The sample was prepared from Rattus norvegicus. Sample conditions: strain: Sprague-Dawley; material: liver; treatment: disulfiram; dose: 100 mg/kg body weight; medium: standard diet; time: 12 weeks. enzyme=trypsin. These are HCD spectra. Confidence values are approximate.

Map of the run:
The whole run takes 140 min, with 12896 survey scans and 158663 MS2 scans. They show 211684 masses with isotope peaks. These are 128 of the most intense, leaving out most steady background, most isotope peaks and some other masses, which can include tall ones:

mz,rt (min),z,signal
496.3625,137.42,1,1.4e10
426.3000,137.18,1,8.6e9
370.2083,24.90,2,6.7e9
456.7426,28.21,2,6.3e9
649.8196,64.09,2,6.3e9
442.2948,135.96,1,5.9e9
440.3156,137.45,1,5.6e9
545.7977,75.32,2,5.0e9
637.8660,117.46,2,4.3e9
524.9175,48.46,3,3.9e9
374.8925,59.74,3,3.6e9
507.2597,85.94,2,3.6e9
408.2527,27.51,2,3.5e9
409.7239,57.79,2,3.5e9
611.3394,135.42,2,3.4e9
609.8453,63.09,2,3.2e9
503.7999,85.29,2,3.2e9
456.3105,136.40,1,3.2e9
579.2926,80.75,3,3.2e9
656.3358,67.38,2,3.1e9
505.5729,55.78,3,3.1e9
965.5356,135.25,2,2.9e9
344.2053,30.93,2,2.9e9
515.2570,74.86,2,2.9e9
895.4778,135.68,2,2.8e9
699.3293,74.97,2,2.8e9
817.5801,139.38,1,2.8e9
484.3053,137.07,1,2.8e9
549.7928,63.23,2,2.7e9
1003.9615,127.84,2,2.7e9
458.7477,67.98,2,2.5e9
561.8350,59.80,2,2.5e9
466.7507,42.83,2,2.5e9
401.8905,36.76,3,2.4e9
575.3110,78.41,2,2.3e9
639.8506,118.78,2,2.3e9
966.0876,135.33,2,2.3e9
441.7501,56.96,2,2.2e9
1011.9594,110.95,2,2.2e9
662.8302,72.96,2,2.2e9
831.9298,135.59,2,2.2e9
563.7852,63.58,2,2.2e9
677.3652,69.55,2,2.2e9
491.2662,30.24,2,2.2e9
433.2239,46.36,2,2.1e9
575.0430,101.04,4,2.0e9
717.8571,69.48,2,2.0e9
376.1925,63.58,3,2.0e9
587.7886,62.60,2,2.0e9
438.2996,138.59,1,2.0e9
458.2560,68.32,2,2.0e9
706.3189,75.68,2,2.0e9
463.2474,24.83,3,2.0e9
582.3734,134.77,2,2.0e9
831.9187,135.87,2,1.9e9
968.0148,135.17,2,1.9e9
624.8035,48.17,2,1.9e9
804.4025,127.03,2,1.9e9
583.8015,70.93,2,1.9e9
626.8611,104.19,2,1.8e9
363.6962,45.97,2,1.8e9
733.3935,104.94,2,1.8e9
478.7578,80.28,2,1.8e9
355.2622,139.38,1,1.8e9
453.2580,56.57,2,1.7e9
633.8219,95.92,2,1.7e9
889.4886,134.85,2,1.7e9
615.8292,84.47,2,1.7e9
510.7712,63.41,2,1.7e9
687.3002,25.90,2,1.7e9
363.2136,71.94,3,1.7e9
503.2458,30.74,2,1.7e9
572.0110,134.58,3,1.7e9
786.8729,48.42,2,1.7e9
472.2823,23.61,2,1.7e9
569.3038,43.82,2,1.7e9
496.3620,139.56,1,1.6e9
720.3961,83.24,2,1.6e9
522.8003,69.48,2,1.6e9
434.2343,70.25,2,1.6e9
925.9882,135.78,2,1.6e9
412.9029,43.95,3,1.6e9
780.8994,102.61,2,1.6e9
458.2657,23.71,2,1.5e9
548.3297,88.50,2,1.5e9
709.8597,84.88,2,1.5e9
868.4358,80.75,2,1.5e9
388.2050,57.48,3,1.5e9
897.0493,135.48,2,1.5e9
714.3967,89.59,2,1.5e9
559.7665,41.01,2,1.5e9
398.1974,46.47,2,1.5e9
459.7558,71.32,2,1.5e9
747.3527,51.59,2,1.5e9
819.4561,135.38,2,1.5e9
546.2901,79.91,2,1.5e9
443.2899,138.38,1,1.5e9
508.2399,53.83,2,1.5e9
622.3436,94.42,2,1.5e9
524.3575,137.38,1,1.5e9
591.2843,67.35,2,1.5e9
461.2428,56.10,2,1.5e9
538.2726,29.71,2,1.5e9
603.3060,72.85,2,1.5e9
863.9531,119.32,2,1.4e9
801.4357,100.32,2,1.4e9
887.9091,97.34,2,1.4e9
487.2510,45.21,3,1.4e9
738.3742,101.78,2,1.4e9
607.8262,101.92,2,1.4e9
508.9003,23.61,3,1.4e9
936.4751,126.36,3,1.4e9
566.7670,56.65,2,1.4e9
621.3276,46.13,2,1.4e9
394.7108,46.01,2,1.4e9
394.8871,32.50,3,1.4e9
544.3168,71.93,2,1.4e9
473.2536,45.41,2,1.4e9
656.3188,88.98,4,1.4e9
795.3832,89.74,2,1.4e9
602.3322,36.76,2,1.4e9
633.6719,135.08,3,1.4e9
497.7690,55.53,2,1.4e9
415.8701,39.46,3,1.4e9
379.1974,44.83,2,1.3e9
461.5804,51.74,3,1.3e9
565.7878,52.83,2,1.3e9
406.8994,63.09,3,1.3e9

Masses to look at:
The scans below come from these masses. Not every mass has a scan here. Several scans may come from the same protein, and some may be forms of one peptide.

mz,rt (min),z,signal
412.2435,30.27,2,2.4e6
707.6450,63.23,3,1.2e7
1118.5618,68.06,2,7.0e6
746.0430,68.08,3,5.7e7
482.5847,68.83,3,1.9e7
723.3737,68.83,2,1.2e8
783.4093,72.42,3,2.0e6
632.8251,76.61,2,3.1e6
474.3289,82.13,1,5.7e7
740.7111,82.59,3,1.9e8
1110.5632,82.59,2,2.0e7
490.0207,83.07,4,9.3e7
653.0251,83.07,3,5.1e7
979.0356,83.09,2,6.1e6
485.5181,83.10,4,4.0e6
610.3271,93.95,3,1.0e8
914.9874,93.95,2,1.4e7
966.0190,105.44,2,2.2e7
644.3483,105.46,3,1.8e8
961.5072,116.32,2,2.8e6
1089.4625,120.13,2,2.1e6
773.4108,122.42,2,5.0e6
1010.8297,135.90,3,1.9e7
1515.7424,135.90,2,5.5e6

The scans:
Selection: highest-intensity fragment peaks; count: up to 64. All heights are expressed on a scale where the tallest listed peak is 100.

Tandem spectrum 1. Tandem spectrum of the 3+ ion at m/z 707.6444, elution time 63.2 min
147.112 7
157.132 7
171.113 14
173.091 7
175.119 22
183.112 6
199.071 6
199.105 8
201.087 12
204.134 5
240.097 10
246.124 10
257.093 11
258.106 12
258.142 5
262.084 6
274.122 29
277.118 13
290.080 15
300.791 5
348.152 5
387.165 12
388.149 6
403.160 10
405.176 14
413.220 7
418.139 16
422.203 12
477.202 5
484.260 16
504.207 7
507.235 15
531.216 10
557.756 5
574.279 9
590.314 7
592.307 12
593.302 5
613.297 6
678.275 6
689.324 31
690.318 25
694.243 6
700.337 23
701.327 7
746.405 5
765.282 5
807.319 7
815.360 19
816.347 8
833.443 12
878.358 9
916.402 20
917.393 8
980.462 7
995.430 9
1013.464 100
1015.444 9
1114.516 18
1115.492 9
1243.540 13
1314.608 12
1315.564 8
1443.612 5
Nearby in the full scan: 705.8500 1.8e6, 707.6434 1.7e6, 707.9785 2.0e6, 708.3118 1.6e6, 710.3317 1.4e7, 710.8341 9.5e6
Call: IC[Carbamidomethyl]EQFEAETPTDSEATHR
How sure: 0.99
Source protein: Peroxisomal biogenesis factor 19 (Pex19, Q9QYU1)
Ions assigned:
int TP-CO	171.113
int AT	173.091
y1	175.119
int TP	199.105
int EA	201.087
int EQ-H2O	240.097
a2	246.124
int EQ	258.106
int C[Carbamidomethyl]E-CO	262.084
b2	274.122
int FE	277.118
int C[Carbamidomethyl]E	290.080
int FEA	348.152
int EQF-H2O	387.165
b3	403.160
int EQF	405.176
y3	413.220
int C[Carbamidomethyl]EQ	418.139
y4	484.260
y9++	507.235
b4	531.216
y10++	557.756
y5	613.297
b5	678.275
y6	700.337
b6	807.319
y7	815.360
b7	878.358
y8	916.402
y17-H2O++	995.430
y9	1013.464
y10	1114.516
y11	1243.540
y12	1314.608
y13	1443.612

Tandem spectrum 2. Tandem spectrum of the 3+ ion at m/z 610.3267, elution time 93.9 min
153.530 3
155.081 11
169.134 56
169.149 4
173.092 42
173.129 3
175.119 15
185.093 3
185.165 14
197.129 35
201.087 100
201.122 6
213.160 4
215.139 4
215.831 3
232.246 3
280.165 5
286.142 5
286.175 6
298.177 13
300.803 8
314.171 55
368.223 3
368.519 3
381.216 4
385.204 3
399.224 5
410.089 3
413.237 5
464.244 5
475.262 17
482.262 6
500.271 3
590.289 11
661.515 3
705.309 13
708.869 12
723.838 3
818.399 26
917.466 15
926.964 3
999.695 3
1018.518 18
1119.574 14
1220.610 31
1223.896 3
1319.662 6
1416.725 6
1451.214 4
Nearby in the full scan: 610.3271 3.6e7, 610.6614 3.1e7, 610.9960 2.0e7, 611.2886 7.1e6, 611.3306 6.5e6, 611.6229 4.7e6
Call: AEIVPVTTTVLDDKGDR
How sure: 0.99
Source protein: 3-ketoacyl-CoA thiolase B, peroxisomal (Acaa1b, P07871) (or a close relative)
Ions assigned:
int VP-CO	169.134
a2	173.092
int VT-CO	173.129
y1	175.119
int IV-CO	185.165
int VP	197.129
b2	201.087
int VT	201.122
int IV	213.160
int PVT-H2O	280.165
a3	286.175
int PVT	298.177
b3	314.171
int PVTT	399.224
b4	413.237
y4	475.262
int PVTTT	500.271
y5	590.289
y6	705.309
y13++	708.869
y7	818.399
y8	917.466
y9	1018.518
y10	1119.574
y11	1220.610
y12	1319.662
y13	1416.725

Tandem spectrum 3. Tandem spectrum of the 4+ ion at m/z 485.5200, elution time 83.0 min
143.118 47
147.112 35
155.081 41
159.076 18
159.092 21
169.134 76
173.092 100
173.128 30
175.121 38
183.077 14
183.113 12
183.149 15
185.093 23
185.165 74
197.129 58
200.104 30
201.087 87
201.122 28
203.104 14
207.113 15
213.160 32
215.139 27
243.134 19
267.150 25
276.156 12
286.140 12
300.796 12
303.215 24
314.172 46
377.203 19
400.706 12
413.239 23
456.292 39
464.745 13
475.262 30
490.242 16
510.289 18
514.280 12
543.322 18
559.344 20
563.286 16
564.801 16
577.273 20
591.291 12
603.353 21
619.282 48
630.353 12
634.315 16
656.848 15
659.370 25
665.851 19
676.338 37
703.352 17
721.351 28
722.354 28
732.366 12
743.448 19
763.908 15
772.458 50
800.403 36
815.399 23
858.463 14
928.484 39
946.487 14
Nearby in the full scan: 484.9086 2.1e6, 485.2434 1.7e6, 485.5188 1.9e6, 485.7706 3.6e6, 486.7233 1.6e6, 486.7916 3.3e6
Call: AEIVPVTTTVLD[Dehydrated]DKGDRK
How sure: 0.45
Alternative assignments: AEIVPVTTTVLDD[Dehydrated]KGDRK, 0.45
Same sequence; the site is what is uncertain.
Source protein: 3-ketoacyl-CoA thiolase B, peroxisomal (Acaa1b, P07871) (or a close relative)
Ions assigned, taking the likeliest candidate:
y1	147.112
y4+++	159.092
a2	173.092
b2-H2O	183.077
b2	201.087
y2	303.215
b3	314.172
b4	413.239
y8++	464.745
y4	475.262
b5	510.289
y9++	514.280
y10++	564.801
y5	603.353
y12-H2O++	656.848
y12++	665.851
y14++	763.908
y7	815.399
y8	928.484

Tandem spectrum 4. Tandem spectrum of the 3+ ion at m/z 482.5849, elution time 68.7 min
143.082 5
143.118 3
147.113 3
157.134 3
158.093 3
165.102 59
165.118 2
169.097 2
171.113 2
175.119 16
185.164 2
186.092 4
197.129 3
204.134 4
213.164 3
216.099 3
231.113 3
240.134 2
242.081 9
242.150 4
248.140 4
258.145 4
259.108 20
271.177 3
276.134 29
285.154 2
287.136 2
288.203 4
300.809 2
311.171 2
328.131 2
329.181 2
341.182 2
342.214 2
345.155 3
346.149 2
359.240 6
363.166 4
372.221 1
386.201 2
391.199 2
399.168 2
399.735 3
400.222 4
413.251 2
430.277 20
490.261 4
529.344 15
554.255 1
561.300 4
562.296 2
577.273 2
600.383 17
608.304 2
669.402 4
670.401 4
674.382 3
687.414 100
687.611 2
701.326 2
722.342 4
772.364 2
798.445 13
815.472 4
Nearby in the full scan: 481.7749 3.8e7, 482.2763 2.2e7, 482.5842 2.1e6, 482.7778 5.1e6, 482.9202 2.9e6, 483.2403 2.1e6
Call: [Gln->pyro-Glu]-QKQDAFALASQQK
How sure: 0.90
Source protein: 3-ketoacyl-CoA thiolase B, peroxisomal (Acaa1b, P07871) (or a close relative)
Ions assigned:
y1	147.113
b2	240.134
y2-NH3	258.145
y6-NH3++	329.181
y3-NH3	386.201
y4	490.261
b5	554.255
y5	561.300
y6	674.382
b6	701.326
b7	772.364
Likely interfering peptide: FQSAVAALR/2 at m/z 481.78, with y1 175.119, b2 276.134, y2 288.203, y3 359.240, b3 363.166, y4 430.277, y5 529.344, y6 600.383, y7 687.414, y8 815.472

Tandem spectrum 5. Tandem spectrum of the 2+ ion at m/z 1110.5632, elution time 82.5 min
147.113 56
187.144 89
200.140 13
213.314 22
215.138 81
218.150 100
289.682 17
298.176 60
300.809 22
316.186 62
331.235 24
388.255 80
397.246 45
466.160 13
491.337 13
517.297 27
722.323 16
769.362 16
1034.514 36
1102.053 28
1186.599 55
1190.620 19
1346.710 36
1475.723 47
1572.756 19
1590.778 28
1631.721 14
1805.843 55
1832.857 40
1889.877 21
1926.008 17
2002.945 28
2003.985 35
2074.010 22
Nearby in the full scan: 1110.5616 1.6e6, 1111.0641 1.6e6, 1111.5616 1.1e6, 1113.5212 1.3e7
Call: TITVSQDEGVRPSTTMEGLAK
How sure: 0.99
Source protein: 3-ketoacyl-CoA thiolase B, peroxisomal (Acaa1b, P07871) (or a close relative)
Ions assigned:
y1	147.113
a2	187.144
y2-H2O	200.140
b2	215.138
y2	218.150
b3-H2O	298.176
b3	316.186
y3	331.235
y4	388.255
b4-H2O	397.246
y5	517.297
y10	1034.514
precursor-NH3++	1102.053
b11	1186.599
y11	1190.620
y13	1346.710
y15	1590.778
y17	1805.843
b17	1832.857
b18	1889.877
b19	2002.945
b20	2074.010

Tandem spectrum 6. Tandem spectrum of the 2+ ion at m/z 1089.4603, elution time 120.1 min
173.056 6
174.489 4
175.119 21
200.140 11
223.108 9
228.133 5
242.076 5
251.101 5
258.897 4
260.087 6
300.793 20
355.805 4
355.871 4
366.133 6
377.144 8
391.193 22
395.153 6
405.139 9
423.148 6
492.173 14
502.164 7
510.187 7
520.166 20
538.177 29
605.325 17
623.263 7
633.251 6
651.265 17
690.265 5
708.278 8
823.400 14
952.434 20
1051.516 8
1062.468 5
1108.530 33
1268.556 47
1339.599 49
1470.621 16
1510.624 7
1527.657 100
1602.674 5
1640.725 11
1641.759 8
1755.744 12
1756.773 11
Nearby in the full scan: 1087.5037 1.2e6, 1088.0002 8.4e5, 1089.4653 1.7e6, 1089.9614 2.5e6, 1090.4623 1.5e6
Call: N[Deamidated]GSYDIGMAC[Carbamidomethyl]GVESMTLSER
How sure: 0.98
Source protein: 3-ketoacyl-CoA thiolase B, peroxisomal (Acaa1b, P07871)
Ions assigned:
b2	173.056
y1	175.119
int SY-CO	223.108
b3-H2O	242.076
int SY	251.101
b3	260.087
y3	391.193
a4	395.153
b4-H2O	405.139
b4	423.148
b5-H2O	520.166
b5	538.177
y5	605.325
a6	623.263
b6-H2O	633.251
b6	651.265
b7-H2O	690.265
b7	708.278
y7	823.400
y8	952.434
y9	1051.516
y10	1108.530
y11	1268.556
y12	1339.599
y13	1470.621
y14-NH3	1510.624
y14	1527.657
y15	1640.725
y16	1755.744

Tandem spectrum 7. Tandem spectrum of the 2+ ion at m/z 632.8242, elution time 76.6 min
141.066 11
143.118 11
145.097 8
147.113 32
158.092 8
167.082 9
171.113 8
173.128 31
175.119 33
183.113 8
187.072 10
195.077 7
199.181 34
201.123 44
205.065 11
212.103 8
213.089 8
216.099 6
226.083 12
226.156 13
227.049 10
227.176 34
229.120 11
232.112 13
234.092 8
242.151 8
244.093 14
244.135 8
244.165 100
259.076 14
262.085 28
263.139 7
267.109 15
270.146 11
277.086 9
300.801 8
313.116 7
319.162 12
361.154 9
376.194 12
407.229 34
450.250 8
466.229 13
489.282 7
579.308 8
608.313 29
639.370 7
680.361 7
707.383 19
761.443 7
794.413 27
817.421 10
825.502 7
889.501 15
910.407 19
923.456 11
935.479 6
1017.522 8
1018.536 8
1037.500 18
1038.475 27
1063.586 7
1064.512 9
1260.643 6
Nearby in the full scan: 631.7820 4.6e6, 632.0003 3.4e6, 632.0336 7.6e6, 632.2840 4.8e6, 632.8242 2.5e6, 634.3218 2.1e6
Call: IIQNC[Carbamidomethyl]FLSNR
How sure: 0.90
Source protein: Phosphatidylinositol 4-kinase alpha (Pi4ka, O08662)
Ions assigned:
y1-NH3	158.092
y1	175.119
a2	199.181
b2	227.176
y3	376.194
y4	489.282
y7	910.407
y8	1038.475
Likely interfering peptide: TC[Carbamidomethyl]VADENAENC[Carbamidomethyl]DKSIHTLFGDK/4 at m/z 631.78, with y1 147.113, b2 262.085, y3 319.162, b3 361.154, y4 466.229, y6 680.361, y7 817.421

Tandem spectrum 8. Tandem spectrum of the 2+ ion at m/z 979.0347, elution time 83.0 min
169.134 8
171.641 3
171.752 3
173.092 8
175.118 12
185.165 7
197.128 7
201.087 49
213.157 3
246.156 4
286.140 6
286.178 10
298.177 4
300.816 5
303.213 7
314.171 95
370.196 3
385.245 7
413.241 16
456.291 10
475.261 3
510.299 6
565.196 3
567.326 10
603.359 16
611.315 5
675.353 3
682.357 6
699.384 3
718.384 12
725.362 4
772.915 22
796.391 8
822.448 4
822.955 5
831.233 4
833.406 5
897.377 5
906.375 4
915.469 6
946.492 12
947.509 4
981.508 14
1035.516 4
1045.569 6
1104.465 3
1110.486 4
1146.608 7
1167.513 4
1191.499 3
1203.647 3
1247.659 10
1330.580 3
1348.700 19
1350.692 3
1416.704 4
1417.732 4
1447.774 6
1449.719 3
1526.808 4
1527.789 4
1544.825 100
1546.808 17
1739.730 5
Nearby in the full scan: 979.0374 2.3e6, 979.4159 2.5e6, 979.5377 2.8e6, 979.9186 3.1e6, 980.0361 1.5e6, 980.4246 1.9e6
Relative to scan 2, this peptide measures about 128.10 Da heavier. Recurring here: scan 2's b2, b3 and b4. Moved by the same mass: that scan's y1 to 303.213 (y2 here), y4 to 603.359 (y5 here), y5 to 718.384 (y6 here), y6 to 833.406 (y7 here), y7 to 946.492 (y8 here).
Call: AEIVPVTTTVLDDKGDRK
How sure: 0.99
Source protein: 3-ketoacyl-CoA thiolase B, peroxisomal (Acaa1b, P07871) (or a close relative)
Ions assigned:
int VP-CO	169.134
a2	173.092
int VP	197.128
b2	201.087
a3	286.178
int PVT	298.177
y2	303.213
b3	314.171
a4	385.245
b4	413.241
y4	475.261
y5	603.359
y6	718.384
y14++	772.915
y15++	822.448
y15++ 13C	822.955
y7	833.406
y8	946.492
y9	1045.569
y10	1146.608
y11	1247.659
y12	1348.700
y13	1447.774
y14-H2O	1526.808
y14-NH3	1527.789
y14	1544.825

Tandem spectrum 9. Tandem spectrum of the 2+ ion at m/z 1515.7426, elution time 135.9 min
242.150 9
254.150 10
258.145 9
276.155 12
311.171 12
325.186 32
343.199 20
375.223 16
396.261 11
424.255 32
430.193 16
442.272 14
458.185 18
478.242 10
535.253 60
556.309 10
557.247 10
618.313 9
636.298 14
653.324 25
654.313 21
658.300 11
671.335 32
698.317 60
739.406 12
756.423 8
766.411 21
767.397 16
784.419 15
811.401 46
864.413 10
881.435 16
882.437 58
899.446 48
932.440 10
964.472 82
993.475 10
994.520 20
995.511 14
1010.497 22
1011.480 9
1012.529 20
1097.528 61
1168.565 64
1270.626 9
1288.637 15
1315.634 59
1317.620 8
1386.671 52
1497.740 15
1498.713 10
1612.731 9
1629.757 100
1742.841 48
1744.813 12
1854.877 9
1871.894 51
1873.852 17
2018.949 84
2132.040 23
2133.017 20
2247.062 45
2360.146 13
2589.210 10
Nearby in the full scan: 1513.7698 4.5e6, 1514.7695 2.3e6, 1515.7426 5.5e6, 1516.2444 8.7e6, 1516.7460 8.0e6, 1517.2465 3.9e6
Call: AGLTVNDIDIFEINEAFASQALYC[Carbamidomethyl]VEK
How sure: 0.99
Source protein: 3-ketoacyl-CoA thiolase B, peroxisomal (Acaa1b, P07871) (or a close relative)
Ions assigned:
b3	242.150
y2-H2O	258.145
y2	276.155
b4-H2O	325.186
b4	343.199
y3	375.223
b5-H2O	424.255
int TVND	430.193
int NDID	458.185
y4	535.253
b6	556.309
b7-H2O	653.324
b7-NH3	654.313
b7	671.335
y5	698.317
a8	756.423
b8-H2O	766.411
b8-NH3	767.397
b8	784.419
y6	811.401
b9-H2O	881.435
y7	882.437
b9	899.446
y8-NH3	993.475
b10-H2O	994.520
b10-NH3	995.511
y8	1010.497
b10	1012.529
y9	1097.528
y10	1168.565
b12-H2O	1270.626
b12	1288.637
y11	1315.634
y12	1386.671
y14-NH3	1612.731
y14	1629.757
y15	1742.841
y16	1871.894
y17	2018.949
y18	2132.040
y19	2247.062
y20	2360.146
y22	2589.210

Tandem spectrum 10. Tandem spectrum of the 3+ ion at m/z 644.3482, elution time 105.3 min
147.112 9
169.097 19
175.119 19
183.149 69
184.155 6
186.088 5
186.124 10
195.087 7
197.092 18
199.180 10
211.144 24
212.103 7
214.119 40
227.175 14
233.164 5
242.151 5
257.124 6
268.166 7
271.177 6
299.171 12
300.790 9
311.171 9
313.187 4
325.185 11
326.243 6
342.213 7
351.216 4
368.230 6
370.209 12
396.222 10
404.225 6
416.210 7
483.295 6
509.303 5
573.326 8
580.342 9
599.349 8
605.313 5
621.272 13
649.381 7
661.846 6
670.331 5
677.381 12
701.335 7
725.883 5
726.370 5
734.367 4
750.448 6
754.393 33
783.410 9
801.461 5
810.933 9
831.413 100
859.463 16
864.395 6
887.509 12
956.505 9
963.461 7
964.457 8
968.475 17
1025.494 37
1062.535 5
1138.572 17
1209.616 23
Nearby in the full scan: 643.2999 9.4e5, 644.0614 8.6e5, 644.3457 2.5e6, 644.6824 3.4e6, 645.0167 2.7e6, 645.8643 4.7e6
Call: VNPLGGAIALGHPLGC[Carbamidomethyl]TGAR
How sure: 0.99
Source protein: 3-ketoacyl-CoA thiolase B, peroxisomal (Acaa1b, P07871) (or a close relative)
Ions assigned:
y1	175.119
int PL-CO	183.149
int GGA	186.088
a2	186.124
int GH	195.087
b2-NH3	197.092
int PL	211.144
int NP	212.103
b2	214.119
int GAI	242.151
int PLG	268.166
int LGGA	299.171
b3	311.171
int GAIA	313.187
int NPL	325.185
int PLGGA	396.222
y4	404.225
y8++	416.210
y12++	605.313
y6	621.272
y13++	661.846
y15++	725.883
y7	734.367
y16++	754.393
y17++	810.933
y8	831.413
y18++	859.463
y9	968.475
y10	1025.494
y11	1138.572
y12	1209.616

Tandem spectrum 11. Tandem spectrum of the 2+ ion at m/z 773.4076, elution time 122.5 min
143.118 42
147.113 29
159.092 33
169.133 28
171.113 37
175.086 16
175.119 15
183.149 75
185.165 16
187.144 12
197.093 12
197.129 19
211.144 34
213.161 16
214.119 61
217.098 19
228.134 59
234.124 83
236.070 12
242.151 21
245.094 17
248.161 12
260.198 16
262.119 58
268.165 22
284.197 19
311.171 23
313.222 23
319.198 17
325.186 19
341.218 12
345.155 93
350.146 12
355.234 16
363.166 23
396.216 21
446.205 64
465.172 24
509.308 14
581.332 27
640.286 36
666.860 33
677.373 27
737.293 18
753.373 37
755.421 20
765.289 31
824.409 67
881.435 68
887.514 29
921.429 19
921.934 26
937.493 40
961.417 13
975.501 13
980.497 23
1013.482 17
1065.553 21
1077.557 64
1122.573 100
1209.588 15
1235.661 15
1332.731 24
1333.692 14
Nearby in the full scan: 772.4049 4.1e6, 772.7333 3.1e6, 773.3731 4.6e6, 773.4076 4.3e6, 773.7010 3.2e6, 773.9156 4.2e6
Relative to scan 10, this peptide measures about 385.22 Da lighter. The peaks in common include that scan's b2 and b3. Shifted by that mass, divided by the ion's charge: that scan's y10 to 640.286 (y6 here), y12 to 824.409 (y8 here), y18++ to 666.860 (y14++ here).
Call: VNPLGGAIALGHPLGC[Carbamidomethyl]
How sure: 0.90
Source protein: 3-ketoacyl-CoA thiolase B, peroxisomal (Acaa1b, P07871) (or a close relative)
Ions assigned:
b2-NH3	197.093
b2	214.119
int LGG	228.134
y2	236.070
int GAI	242.151
int PLG	268.165
b3	311.171
int NPL	325.186
int IALG	355.234
y4	446.205
int PLGGAI	509.308
y6	640.286
y14++	666.860
y7	753.373
y8	824.409
y9	937.493
y11	1065.553
y12	1122.573
y13	1235.661

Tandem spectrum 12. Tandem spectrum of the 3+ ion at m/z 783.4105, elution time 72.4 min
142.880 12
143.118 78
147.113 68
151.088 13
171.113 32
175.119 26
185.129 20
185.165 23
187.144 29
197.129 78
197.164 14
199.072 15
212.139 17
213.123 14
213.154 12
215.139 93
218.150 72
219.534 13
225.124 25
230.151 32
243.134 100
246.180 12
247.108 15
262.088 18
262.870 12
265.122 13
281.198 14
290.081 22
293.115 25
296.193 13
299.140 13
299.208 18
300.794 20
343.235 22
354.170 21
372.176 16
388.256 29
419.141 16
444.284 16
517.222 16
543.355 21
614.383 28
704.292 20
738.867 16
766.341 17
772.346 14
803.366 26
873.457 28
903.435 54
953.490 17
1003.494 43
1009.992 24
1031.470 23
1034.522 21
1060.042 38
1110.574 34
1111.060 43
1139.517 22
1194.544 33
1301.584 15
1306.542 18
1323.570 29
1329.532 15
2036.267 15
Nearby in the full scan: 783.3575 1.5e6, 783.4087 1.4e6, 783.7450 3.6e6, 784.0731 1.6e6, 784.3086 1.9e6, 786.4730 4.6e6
Against scan 5, the neutral mass is about 128.10 Da heavier. Recurring here: scan 5's y1, y2, y4 and y10. Shifted by that mass: scan 5's b2 to 343.235 (b3 here), b3 to 444.284 (b4 here).
Call: KTITVSQDEGVRPSTTMEGLAK
How sure: 0.90
Source protein: 3-ketoacyl-CoA thiolase B, peroxisomal (Acaa1b, P07871) (or a close relative)
Ions assigned:
y1	147.113
b2-H2O	212.139
b2-NH3	213.123
y2	218.150
b2	230.151
b3	343.235
y4	388.256
b4	444.284
b5	543.355
b8	873.457
y17++	903.435
y19++	1003.494
y10	1034.522
y20++	1060.042
y21++	1110.574

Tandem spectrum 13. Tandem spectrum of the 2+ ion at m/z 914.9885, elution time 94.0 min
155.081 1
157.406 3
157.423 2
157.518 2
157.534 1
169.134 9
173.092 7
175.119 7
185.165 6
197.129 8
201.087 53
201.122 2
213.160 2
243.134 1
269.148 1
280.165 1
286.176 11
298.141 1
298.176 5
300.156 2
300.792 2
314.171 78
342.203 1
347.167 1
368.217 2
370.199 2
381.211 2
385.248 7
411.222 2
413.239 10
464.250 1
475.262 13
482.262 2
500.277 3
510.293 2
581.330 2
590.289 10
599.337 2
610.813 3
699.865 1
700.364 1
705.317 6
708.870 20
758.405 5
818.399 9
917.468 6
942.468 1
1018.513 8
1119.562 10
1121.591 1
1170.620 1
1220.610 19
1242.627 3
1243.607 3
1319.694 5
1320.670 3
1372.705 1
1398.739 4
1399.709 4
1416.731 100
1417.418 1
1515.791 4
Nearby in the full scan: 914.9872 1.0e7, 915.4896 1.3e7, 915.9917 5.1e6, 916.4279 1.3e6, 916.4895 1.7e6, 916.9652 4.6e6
The same neutral mass as scan 2, at another charge and at about the same time. Recurring here: scan 2's y6, y7, y8, y9, y10, y11, y13 and y13++.
Call: AEIVPVTTTVLDDKGDR
How sure: 0.99
Source protein: 3-ketoacyl-CoA thiolase B, peroxisomal (Acaa1b, P07871) (or a close relative)
Ions assigned:
int VP-CO	169.134
a2	173.092
y1	175.119
int IV-CO	185.165
int VP	197.129
b2	201.087
int VT	201.122
int IV	213.160
int EI	243.134
int PVT-H2O	280.165
a3	286.176
int PVT	298.176
b3	314.171
int EIV	342.203
y3	347.167
a4	385.248
b4	413.239
y4	475.262
b5	510.293
y5	590.289
int PVTTTV	599.337
y11++	610.813
y13-H2O++	699.865
y13-H2O++ 13C	700.364
y6	705.317
y13++	708.870
y14++	758.405
y7	818.399
y8	917.468
y9	1018.513
y10	1119.562
y11	1220.610
y13-NH3	1399.709
y13	1416.731
y14	1515.791

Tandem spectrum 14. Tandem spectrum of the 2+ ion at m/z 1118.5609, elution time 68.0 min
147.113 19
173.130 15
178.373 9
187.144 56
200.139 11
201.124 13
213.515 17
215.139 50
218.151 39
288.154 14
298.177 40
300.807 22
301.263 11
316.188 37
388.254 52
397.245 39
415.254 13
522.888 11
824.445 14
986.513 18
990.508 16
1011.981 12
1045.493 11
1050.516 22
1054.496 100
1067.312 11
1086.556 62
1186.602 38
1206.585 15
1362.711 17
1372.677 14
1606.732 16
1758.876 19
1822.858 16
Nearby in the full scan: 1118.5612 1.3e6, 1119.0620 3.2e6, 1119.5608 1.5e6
Relative to scan 5, the neutral mass is about 16.00 Da heavier. Recurring here: that scan's b2, b3, b11, y1, y2 and y4. Shifted by that mass: that scan's y10 to 1050.516, y13 to 1362.711.
Call: TITVSQDEGVRPSTTM[Oxidation]EGLAK
How sure: 0.90
Source protein: 3-ketoacyl-CoA thiolase B, peroxisomal (Acaa1b, P07871) (or a close relative)
Ions assigned:
y1	147.113
a2	187.144
y2-H2O	200.139
y2-NH3	201.124
b2	215.139
y2	218.151
int TVS	288.154
b3-H2O	298.177
b3	316.188
y4	388.254
b4-H2O	397.245
b4	415.254
y10-CH4SO	986.513
b20++	1045.493
y10	1050.516
precursor-CH4SO++	1086.556
b11	1186.602
y13	1362.711

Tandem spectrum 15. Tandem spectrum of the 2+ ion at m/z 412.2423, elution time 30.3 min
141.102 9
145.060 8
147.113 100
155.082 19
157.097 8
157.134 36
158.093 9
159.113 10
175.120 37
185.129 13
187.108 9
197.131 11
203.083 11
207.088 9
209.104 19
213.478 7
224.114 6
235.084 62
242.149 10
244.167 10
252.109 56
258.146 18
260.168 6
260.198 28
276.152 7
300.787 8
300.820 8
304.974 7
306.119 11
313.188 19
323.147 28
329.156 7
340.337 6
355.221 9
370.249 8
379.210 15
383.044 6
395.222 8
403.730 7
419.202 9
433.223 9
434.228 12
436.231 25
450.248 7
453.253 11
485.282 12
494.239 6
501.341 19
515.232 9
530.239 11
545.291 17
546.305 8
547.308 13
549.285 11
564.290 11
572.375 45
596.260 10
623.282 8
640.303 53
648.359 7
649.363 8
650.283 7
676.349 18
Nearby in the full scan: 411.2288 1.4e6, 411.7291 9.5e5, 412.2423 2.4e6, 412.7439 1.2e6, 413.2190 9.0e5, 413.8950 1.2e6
Call: NHALQIK
How sure: 0.99
Source protein: GDP-Man:Man(3)GlcNAc(2)-PP-Dol alpha-1,2-mannosyltransferase (Alg11, A6IW88)
Ions assigned:
y1	147.113
int AL-CO	157.134
int AL	185.129
int HA	209.104
a2	224.114
b2-NH3	235.084
int LQ	242.149
b2	252.109
y2	260.198
b3-NH3	306.119
int ALQ	313.188
b3	323.147
y6++	355.221
y3-H2O	370.249
precursor-NH3++	403.730
b4-NH3	419.202
b4	436.231
int HALQ	450.248
y4	501.341
b5	564.290
y5	572.375

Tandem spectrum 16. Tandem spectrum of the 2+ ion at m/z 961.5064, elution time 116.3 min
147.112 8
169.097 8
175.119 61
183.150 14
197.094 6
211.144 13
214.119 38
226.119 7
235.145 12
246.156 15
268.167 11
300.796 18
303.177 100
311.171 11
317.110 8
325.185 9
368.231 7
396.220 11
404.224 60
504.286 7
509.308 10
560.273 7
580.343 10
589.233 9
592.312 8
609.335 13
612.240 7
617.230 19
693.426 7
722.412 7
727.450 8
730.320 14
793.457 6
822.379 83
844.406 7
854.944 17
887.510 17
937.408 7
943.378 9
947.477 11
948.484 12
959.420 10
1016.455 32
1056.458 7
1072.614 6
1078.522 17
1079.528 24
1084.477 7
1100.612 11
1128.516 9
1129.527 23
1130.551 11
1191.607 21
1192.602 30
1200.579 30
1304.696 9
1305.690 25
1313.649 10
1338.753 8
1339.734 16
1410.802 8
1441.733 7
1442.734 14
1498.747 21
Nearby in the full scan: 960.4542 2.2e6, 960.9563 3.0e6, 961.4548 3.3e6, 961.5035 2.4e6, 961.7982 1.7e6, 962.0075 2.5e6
Relative to scan 10, the neutral mass is about 9.02 Da lighter. Shared peaks include scan 10's b2, b3, y1 and y4. Shifted by that mass: that scan's y6 to 612.240, y8 to 822.379, y10 to 1016.455, y11 to 1129.527, y12 to 1200.579.
Call: VNPLGGAIALGHPLGC[Trioxidation]TGAR
How sure: 0.85
Source protein: 3-ketoacyl-CoA thiolase B, peroxisomal (Acaa1b, P07871) (or a close relative)
Ions assigned:
y1	175.119
int PL-CO	183.150
b2-NH3	197.094
int PL	211.144
b2	214.119
y2	246.156
int PLG	268.167
y3	303.177
b3	311.171
int NPL	325.185
y4	404.224
int PLGGAI	509.308
b7-NH3	592.312
b7	609.335
y6	612.240
b8	722.412
b9	793.457
y8	822.379
y18++	854.944
y10	1016.455
b12	1100.612
y11	1129.527
y12	1200.579
y13	1313.649
y15	1441.733
y16	1498.747

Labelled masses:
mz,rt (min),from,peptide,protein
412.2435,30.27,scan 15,NHALQIK,Alg11
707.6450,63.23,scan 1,IC[Carbamidomethyl]EQFEAETPTDSEATHR,Pex19
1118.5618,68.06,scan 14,TITVSQDEGVRPSTTM[Oxidation]EGLAK,Acaa1b (or a close relative)
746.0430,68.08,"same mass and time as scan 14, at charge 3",TITVSQDEGVRPSTTM[Oxidation]EGLAK,Acaa1b (or a close relative)
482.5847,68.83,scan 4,[Gln->pyro-Glu]-QKQDAFALASQQK,Acaa1b (or a close relative)
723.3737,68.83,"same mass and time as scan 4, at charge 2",[Gln->pyro-Glu]-QKQDAFALASQQK,Acaa1b (or a close relative)
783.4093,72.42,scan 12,KTITVSQDEGVRPSTTMEGLAK,Acaa1b (or a close relative)
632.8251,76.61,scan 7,IIQNC[Carbamidomethyl]FLSNR,Pi4ka
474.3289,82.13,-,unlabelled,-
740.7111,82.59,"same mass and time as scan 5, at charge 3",TITVSQDEGVRPSTTMEGLAK,Acaa1b (or a close relative)
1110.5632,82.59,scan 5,TITVSQDEGVRPSTTMEGLAK,Acaa1b (or a close relative)
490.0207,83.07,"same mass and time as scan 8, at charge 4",AEIVPVTTTVLDDKGDRK,Acaa1b (or a close relative)
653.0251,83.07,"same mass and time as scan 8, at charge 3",AEIVPVTTTVLDDKGDRK,Acaa1b (or a close relative)
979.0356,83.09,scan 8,AEIVPVTTTVLDDKGDRK,Acaa1b (or a close relative)
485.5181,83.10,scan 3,AEIVPVTTTVLD[Dehydrated]DKGDRK (site uncertain),Acaa1b (or a close relative)
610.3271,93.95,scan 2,AEIVPVTTTVLDDKGDR,Acaa1b (or a close relative)
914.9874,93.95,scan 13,AEIVPVTTTVLDDKGDR,Acaa1b (or a close relative)
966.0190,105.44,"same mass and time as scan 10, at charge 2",VNPLGGAIALGHPLGC[Carbamidomethyl]TGAR,Acaa1b (or a close relative)
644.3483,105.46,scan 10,VNPLGGAIALGHPLGC[Carbamidomethyl]TGAR,Acaa1b (or a close relative)
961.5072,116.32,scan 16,VNPLGGAIALGHPLGC[Trioxidation]TGAR,Acaa1b (or a close relative)
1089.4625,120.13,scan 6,N[Deamidated]GSYDIGMAC[Carbamidomethyl]GVESMTLSER,Acaa1b
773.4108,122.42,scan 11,VNPLGGAIALGHPLGC[Carbamidomethyl],Acaa1b (or a close relative)
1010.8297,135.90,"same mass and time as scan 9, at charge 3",AGLTVNDIDIFEINEAFASQALYC[Carbamidomethyl]VEK,Acaa1b (or a close relative)
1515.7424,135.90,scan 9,AGLTVNDIDIFEINEAFASQALYC[Carbamidomethyl]VEK,Acaa1b (or a close relative)

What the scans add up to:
- Scans 2, 3, 4, 5, 6, 8, 9, 10, 11, 12, 13, 14 and 16: 9 peptides of 3-ketoacyl-CoA thiolase B, peroxisomal (Acaa1b, P07871). These scans cover residues 139-158, 197-209, 221-259, 332-358 and 366-385 of its 424 residues. 8 of the peptides could also come from a close relative.